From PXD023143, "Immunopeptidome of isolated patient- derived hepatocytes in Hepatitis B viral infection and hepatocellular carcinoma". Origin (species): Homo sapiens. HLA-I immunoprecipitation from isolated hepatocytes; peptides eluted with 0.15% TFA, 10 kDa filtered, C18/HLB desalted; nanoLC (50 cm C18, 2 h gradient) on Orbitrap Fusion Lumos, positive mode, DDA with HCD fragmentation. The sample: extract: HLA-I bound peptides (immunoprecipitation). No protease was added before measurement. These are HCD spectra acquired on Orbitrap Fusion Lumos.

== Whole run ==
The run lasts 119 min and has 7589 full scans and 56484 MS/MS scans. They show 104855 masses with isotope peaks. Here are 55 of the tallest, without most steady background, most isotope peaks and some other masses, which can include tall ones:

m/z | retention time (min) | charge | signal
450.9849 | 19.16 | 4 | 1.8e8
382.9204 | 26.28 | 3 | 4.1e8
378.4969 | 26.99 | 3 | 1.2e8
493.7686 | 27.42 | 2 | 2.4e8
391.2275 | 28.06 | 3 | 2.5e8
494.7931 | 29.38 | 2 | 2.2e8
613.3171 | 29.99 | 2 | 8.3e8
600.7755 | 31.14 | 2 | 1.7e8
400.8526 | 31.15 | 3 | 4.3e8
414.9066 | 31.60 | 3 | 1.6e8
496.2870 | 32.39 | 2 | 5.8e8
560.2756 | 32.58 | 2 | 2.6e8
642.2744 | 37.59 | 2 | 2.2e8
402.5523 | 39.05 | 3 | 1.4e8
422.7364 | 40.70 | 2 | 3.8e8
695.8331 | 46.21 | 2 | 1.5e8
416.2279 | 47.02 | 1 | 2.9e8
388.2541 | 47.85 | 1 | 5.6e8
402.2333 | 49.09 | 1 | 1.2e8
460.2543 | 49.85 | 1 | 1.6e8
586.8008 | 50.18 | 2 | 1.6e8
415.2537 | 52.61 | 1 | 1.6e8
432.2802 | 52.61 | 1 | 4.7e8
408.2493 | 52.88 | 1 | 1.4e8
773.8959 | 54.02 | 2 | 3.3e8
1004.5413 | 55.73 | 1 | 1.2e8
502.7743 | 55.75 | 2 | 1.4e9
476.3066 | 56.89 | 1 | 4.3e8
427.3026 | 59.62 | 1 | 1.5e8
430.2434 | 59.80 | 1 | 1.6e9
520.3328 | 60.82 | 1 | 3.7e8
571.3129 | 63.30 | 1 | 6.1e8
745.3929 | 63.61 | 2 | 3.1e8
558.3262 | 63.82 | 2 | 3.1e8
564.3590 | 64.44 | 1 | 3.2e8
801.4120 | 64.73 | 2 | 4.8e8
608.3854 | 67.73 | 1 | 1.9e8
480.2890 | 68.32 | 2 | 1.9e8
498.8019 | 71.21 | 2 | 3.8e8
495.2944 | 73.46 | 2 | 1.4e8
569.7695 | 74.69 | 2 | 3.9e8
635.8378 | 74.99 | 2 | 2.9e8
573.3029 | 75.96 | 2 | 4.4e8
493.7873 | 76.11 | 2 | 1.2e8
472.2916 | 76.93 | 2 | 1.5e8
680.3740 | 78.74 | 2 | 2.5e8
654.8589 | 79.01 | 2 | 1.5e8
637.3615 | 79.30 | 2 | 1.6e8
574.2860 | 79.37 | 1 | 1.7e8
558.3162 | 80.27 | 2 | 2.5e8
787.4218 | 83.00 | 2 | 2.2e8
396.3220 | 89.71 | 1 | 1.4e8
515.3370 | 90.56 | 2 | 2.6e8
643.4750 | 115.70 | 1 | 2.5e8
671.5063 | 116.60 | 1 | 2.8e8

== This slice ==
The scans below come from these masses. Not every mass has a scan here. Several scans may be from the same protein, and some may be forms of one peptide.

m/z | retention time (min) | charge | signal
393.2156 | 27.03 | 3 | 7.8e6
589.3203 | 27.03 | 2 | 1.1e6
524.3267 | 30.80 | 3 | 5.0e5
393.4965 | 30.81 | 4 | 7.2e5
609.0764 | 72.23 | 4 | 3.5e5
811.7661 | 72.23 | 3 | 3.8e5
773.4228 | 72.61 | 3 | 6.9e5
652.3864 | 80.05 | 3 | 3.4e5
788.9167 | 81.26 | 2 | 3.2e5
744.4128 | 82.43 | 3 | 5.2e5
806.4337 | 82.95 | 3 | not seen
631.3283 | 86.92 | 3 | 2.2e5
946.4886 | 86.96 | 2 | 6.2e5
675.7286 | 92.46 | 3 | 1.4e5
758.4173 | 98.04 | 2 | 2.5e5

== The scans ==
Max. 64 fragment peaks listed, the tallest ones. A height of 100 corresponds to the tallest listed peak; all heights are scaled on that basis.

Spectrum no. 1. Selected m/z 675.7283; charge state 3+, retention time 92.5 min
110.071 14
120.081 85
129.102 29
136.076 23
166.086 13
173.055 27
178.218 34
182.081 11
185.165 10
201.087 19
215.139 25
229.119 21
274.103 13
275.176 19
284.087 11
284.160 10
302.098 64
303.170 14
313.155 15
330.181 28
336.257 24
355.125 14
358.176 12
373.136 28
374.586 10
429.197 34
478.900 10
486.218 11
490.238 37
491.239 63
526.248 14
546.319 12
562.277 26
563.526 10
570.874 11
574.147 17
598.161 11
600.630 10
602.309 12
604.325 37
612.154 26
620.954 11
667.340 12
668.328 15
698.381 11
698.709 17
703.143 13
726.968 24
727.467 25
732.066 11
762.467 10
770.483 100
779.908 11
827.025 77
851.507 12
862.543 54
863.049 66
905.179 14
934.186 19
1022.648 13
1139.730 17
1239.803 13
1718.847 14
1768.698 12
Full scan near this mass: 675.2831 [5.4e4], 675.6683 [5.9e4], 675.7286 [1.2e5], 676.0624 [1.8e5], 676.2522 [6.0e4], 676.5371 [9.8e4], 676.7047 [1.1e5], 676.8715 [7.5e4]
Call: DGEALSTLVLNRLKVGLQV (probable)
Interpreted peaks: y10 (1139.730); y13^2 (726.968); y14^2 (770.483); y15^2 (827.025); y16^2 (862.543); b2 (173.055); b3 (302.098); b4 (373.136); b5 (486.218); y2-NH3 (229.119); b3-H2O (284.087); b4-H2O (355.125); a3 (274.103); y13^2 iso1 (727.467); y16^2 iso1 (863.049)

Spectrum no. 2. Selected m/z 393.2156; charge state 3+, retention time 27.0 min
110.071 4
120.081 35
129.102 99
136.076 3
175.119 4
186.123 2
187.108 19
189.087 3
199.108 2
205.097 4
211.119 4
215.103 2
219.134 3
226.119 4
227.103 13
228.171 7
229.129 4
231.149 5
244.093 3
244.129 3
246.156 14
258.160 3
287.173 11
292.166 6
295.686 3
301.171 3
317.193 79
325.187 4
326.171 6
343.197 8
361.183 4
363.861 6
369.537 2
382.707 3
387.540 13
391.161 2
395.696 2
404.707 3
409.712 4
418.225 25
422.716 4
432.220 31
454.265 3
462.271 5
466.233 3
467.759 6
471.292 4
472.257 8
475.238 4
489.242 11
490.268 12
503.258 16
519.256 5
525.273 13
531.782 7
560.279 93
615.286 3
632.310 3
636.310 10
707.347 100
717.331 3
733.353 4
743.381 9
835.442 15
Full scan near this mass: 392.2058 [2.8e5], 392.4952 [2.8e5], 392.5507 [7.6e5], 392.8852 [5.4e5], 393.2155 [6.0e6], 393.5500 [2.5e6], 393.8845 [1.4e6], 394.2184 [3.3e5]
Call: KDVKFGADARA (secure)
Interpreted peaks: y2 (246.156); y3 (317.193); y4 (432.220); y5 (503.258); y6 (560.279); y7 (707.347); y8 (835.442); y8^2 (418.225); y9^2 (467.759); y10^2 (525.273); b2 (244.129); b3 (343.197); b4 (471.292); y2-NH3 (229.129); y8-NH3^2 (409.712); b2-H2O (226.119); b2-NH3 (227.103); b3-H2O (325.187); b3-NH3 (326.171); b4-NH3 (454.265); b5-NH3^2 (301.171); b8-NH3^2 (422.716); prec-NH3^3 (387.540); internal DV-CO (187.108); internal FG (205.097); internal DV (215.103); internal VK (228.171); internal GAD (244.093); internal FGAD (391.161); internal DVKF (490.268); Imm-F (120.081)

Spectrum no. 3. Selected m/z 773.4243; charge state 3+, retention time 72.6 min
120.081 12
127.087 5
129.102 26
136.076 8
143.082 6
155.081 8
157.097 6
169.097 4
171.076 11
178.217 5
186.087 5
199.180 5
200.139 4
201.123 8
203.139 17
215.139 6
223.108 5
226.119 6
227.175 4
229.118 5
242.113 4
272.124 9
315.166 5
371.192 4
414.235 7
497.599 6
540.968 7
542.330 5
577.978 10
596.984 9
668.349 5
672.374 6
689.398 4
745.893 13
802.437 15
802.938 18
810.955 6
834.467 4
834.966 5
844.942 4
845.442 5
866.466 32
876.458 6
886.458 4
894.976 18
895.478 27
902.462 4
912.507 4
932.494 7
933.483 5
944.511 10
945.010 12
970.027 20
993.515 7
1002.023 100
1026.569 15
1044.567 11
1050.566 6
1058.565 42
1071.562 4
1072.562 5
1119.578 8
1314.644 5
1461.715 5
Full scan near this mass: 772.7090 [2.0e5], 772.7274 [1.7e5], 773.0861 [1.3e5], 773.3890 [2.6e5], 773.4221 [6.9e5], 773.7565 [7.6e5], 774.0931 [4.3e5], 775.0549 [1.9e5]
Call: AKDVKFGADARALM(ox)LQGVDLLA (secure)
Interpreted peaks: y2 (203.139); b2 (200.139); b3 (315.166); b4 (414.235); b5 (542.330); b6 (689.398); b13^2 (672.374); b14^2 (745.893); b15^2 (802.437); b16^2 (866.466); b17^2 (894.976); b18^2 (944.511); b19^2 (1002.023); b20^2 (1058.565); b17-NH3^2 (886.458); b19-NH3^2 (993.515); internal GV-CO (129.102); internal GV (157.097); internal QG (186.087); internal LL-CO (199.180); internal DL-CO (201.123); internal LL (227.175); internal DL (229.118); internal GVD (272.124); Imm-F (120.081); b15^2 iso1 (802.938); b17^2 iso1 (895.478); b18^2 iso1 (945.010)

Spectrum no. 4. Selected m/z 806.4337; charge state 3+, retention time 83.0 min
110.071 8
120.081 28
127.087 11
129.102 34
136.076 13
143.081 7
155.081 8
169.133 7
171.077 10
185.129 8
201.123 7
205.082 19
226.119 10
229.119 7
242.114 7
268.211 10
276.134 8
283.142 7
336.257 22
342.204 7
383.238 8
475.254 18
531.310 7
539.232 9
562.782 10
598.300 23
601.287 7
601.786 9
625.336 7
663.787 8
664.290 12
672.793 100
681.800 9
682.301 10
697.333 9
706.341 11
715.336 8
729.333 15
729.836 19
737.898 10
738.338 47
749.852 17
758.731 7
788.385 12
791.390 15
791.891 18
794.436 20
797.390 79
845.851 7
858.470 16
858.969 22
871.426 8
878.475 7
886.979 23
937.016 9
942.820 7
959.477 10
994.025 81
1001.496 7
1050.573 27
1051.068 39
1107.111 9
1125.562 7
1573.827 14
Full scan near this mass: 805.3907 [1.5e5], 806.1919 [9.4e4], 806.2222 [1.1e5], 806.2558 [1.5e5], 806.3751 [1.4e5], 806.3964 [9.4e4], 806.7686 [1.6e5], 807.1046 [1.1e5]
Call: AKDVKFGADARALMLQGVDLLAD (probable)
Interpreted peaks: y2 (205.082); b14^2 (737.898); b15^2 (794.436); b16^2 (858.470); b17^2 (886.979); b19^2 (994.025); b20^2 (1050.573); b21^2 (1107.111); b17-NH3^2 (878.475); internal FGA (276.134); internal DLL (342.204); Imm-F (120.081); b16^2 iso1 (858.969); b20^2 iso1 (1051.068)

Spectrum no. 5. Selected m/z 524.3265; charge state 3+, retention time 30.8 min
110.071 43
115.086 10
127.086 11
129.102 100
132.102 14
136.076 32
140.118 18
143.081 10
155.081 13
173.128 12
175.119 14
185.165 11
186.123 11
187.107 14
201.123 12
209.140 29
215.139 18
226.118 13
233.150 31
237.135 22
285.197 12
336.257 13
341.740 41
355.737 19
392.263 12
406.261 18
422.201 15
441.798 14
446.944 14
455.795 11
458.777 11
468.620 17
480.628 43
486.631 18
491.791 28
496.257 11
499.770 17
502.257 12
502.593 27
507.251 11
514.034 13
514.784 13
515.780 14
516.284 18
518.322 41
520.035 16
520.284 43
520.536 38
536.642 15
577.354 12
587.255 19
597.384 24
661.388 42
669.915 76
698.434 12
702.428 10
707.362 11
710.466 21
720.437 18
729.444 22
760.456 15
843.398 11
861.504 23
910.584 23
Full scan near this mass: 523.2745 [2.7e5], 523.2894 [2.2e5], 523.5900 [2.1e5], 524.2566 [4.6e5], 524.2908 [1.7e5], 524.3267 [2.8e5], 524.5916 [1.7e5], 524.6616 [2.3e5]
Call: VGRKGVITVKDGKTL (secure)
Interpreted peaks: y1 (132.102); y2 (233.150); y6 (661.388); y7 (760.456); y8 (861.504); b6 (597.384); b7 (710.466); b7^2 (355.737); b8^2 (406.261); b9 (910.584); b9^2 (455.795); b11^2 (577.354); b13^2 (669.915); b14^2 (720.437); y2-H2O (215.139); y4-NH3^2 (201.123); a2 (129.102); prec-H2O^3 (518.322)

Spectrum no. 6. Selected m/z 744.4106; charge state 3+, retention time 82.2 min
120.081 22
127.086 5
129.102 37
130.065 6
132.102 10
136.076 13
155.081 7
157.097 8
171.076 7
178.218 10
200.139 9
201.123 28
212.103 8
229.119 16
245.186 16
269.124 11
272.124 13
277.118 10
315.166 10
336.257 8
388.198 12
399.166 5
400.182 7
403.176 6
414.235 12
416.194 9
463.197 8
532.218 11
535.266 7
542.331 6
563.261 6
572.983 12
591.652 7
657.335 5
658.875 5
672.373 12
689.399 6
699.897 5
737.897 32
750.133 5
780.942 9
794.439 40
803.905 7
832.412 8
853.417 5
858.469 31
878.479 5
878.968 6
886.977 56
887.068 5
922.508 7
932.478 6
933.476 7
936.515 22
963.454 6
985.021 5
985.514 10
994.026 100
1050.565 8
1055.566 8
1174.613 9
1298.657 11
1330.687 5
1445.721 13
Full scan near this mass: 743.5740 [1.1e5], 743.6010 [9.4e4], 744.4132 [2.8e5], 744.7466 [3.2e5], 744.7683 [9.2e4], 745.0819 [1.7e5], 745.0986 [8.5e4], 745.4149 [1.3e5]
Relative to scan 4, this peptide measures about 186.07 Da lighter. The peaks in common include that scan's b14^2, b15^2, b16^2, b17^2, b19^2 and b20^2.
Call: AKDVKFGADARALMLQGVDLL (secure)
Interpreted peaks: y1 (132.102); y2 (245.186); b2 (200.139); b3 (315.166); b4 (414.235); b5 (542.331); b6 (689.399); b9 (932.478); b13^2 (672.373); b14^2 (737.897); b15^2 (794.439); b16^2 (858.469); b17^2 (886.977); b18^2 (936.515); b19^2 (994.026); b20^2 (1050.565); b10-H2O (985.514); b19-H2O^2 (985.021); internal GV-CO (129.102); internal GV (157.097); internal DL-CO (201.123); internal DL (229.119); internal GVD (272.124); internal QGVD (400.182); Imm-F (120.081)

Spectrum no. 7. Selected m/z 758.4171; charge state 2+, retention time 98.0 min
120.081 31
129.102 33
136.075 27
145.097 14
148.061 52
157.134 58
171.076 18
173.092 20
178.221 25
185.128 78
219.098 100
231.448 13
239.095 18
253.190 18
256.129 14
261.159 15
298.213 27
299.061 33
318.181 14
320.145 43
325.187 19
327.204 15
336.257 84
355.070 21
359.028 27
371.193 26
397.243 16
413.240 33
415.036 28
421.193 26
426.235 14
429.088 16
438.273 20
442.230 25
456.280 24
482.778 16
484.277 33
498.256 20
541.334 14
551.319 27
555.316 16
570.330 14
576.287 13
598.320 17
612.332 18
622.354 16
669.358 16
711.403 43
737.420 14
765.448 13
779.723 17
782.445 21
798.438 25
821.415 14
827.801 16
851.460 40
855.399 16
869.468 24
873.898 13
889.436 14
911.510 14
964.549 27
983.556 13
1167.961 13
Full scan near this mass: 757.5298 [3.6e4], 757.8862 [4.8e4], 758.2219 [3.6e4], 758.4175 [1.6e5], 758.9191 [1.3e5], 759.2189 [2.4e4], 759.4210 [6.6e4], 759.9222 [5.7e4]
Call: ALLDAAGVASLLTTAE (secure)
Interpreted peaks: y1 (148.061); y2 (219.098); y3 (320.145); y4 (421.193); b2 (185.128); b3 (298.213); b4 (413.240); b5 (484.277); b6 (555.316); b7 (612.332); b8 (711.403); b9 (782.445); b10 (869.468); b10-H2O (851.460); b11-H2O (964.549); a2 (157.134); a5 (456.280); internal LDAA (371.193)

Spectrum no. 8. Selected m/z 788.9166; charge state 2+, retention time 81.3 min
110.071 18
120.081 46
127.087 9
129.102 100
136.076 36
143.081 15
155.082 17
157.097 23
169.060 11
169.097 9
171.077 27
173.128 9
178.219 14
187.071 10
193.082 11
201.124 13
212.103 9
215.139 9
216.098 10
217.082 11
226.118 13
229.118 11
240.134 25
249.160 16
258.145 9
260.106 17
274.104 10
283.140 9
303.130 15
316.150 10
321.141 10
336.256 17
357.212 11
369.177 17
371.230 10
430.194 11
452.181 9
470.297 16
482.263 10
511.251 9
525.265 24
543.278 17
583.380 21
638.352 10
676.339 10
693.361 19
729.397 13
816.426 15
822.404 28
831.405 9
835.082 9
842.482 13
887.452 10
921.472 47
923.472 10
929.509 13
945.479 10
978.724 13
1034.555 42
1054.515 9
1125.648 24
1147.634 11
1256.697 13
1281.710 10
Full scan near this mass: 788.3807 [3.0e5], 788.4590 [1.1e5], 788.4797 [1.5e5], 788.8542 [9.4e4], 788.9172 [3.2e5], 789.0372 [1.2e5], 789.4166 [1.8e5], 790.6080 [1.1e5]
Call: GVEGSLIVEKIMQSS (secure)
Interpreted peaks: y2 (193.082); y3 (321.141); y4 (452.181); y6 (693.361); y7 (822.404); y8 (921.472); y9 (1034.555); y10 (1147.634); b2 (157.097); b5 (430.194); b6 (543.278); b11 (1125.648); b12 (1256.697); y3-H2O (303.130); y6-NH3 (676.339); b6-H2O (525.265); b7-H2O (638.352); a2 (129.102); a3 (258.145); internal EG-H2O (169.060); internal SL-CO (173.128); internal EG (187.071); internal SL (201.124); internal QS (216.098); internal VE (229.118); internal MQ (260.106); internal EGS (274.104); internal VEK (357.212); internal EKI (371.230); internal IVEK (470.297)

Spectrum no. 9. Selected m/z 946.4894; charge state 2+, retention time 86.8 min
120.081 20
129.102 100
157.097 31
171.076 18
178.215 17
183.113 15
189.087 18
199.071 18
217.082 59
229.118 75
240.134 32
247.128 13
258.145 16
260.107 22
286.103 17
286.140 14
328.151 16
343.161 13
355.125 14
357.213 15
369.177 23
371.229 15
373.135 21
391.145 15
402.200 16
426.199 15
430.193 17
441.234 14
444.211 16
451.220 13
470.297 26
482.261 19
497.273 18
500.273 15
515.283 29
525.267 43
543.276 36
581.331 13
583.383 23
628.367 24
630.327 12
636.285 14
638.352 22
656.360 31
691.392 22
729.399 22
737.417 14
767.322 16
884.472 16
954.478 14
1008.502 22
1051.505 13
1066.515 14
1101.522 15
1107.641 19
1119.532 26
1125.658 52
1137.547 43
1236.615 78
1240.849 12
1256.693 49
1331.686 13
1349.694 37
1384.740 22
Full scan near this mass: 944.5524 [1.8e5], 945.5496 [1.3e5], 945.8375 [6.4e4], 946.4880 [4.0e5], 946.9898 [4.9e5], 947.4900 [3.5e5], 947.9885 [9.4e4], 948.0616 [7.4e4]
Compared with scan 8, the neutral mass is about 315.15 Da heavier. Recurring here: that scan's b2, b5, b6, b11 and b12. Shifted by that mass: that scan's y3 to 636.285 (y6 here), y4 to 767.322 (y7 here), y6 to 1008.502 (y9 here), y7 to 1137.547 (y10 here), y8 to 1236.615 (y11 here).
Call: GVEGSLIVEKIMQSSSEV (secure)
Interpreted peaks: y2 (247.128); y6 (636.285); y7 (767.322); y9 (1008.502); y10 (1137.547); y11 (1236.615); y12 (1349.694); b2 (157.097); b3 (286.140); b4 (343.161); b5 (430.193); b6 (543.276); b7 (656.360); b9 (884.472); b11 (1125.658); b12 (1256.693); b13 (1384.740); y2-H2O (229.118); y10-H2O (1119.532); y12-H2O (1331.686); b6-H2O (525.267); b7-H2O (638.352); b8-H2O (737.417); b11-H2O (1107.641); a2 (129.102); a3 (258.145); a5 (402.200); a6 (515.283); a7 (628.367); internal SE-CO (189.087); internal SE-H2O (199.071); internal SE (217.082); internal MQ (260.107); internal VEK (357.213); internal EKI (371.229); internal SSSE (391.145); internal IVEK (470.297)

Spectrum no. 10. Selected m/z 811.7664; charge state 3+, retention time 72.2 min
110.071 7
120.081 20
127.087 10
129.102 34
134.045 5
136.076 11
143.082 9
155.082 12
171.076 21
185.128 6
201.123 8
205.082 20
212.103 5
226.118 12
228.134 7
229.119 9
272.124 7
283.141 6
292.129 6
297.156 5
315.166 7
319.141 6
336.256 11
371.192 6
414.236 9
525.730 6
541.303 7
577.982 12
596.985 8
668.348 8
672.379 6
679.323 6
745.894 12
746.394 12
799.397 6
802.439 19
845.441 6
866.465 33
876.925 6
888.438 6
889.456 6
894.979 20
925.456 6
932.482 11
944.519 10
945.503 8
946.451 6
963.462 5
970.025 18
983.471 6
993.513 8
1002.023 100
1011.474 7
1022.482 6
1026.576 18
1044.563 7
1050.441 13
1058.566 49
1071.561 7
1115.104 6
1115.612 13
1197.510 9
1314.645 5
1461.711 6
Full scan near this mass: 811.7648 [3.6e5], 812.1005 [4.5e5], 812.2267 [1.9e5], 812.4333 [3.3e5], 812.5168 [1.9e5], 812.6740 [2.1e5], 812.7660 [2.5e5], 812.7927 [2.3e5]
Relative to scan 4, this peptide measures about 16.00 Da heavier. Recurring here: scan 4's y2. Shifted by that mass, divided by the ion's charge: scan 4's b14^2 to 745.894, b15^2 to 802.439, b16^2 to 866.465, b17^2 to 894.979, b19^2 to 1002.023.
Call: AKDVKFGADARALM(ox)LQGVDLLAD (secure)
Interpreted peaks: y1 (134.045); y2 (205.082); b3 (315.166); b4 (414.236); b9 (932.482); b13^2 (672.379); b14^2 (745.894); b15^2 (802.439); b16^2 (866.465); b17^2 (894.979); b18^2 (944.519); b19^2 (1002.023); b20^2 (1058.566); b21^2 (1115.104); b3-H2O (297.156); b19-NH3^2 (993.513); internal AL (185.128); internal DL-CO (201.123); internal DL (229.119); internal GVD (272.124); Imm-F (120.081); b14^2 iso1 (746.394); b21^2 iso1 (1115.612)

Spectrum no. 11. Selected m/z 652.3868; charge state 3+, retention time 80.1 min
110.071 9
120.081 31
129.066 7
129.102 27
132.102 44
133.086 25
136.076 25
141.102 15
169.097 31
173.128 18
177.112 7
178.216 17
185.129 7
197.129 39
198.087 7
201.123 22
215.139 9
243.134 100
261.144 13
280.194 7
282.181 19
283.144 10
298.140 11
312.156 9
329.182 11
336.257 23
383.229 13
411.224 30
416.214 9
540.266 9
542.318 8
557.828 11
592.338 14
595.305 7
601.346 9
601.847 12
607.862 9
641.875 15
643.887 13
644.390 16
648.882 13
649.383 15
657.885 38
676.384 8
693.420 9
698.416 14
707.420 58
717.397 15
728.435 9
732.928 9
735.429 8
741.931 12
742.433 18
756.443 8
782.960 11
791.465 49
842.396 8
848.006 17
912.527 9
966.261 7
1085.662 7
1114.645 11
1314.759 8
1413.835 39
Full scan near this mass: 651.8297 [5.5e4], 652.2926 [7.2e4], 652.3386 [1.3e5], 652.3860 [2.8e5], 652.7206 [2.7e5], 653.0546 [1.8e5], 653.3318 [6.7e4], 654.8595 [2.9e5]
Call: LSEKKISSIQSIVPALEI (probable)
Interpreted peaks: y1 (132.102); y2 (261.144); y5 (542.318); b2 (201.123); b10 (1114.645); b10^2 (557.828); b11^2 (601.346); b12 (1314.759); b12^2 (657.885); b13 (1413.835); b13^2 (707.420); b15^2 (791.465); b16^2 (848.006); b17^2 (912.527); y2-H2O (243.134); b3-H2O (312.156); b11-H2O^2 (592.338); b12-H2O^2 (648.882); b13-H2O^2 (698.416); a2 (173.128); internal PA-CO (141.102); internal PA (169.097); internal AL (185.129); internal VP (197.129); internal PAL (282.181); internal SIQ (329.182); internal PALE (411.224); internal SSIQ (416.214); b11^2 iso1 (601.847); b12-H2O^2 iso1 (649.383)

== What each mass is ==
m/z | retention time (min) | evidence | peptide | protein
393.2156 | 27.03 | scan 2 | KDVKFGADARA | HSPD1
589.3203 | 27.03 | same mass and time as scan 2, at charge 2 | KDVKFGADARA | HSPD1
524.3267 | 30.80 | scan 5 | VGRKGVITVKDGKTL | HSPD1
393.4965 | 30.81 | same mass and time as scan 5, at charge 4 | VGRKGVITVKDGKTL | HSPD1
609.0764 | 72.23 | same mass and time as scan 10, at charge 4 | AKDVKFGADARALM(ox)LQGVDLLAD | HSPD1
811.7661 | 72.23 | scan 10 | AKDVKFGADARALM(ox)LQGVDLLAD | HSPD1
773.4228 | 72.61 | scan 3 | AKDVKFGADARALM(ox)LQGVDLLA | HSPD1
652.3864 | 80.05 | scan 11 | LSEKKISSIQSIVPALEI | HSPD1
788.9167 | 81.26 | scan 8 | GVEGSLIVEKIMQSS | HSPD1
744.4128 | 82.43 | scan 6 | AKDVKFGADARALMLQGVDLL | HSPD1
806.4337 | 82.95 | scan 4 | AKDVKFGADARALMLQGVDLLAD | HSPD1
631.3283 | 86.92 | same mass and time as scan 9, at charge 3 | GVEGSLIVEKIMQSSSEV | HSPD1
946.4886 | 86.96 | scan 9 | GVEGSLIVEKIMQSSSEV | HSPD1
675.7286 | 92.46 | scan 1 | DGEALSTLVLNRLKVGLQV | HSPD1
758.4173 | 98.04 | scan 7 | ALLDAAGVASLLTTAE | HSPD1

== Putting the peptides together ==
- Scans 1, 2, 3, 4, 5, 6, 7, 8, 9, 10 and 11: 10 peptides of 60 kDa heat shock protein, mitochondrial (HSPD1, P10809). These scans cover residues 27-49, 193-207, 246-263, 279-297, 484-501 and 528-543 of its 573 residues.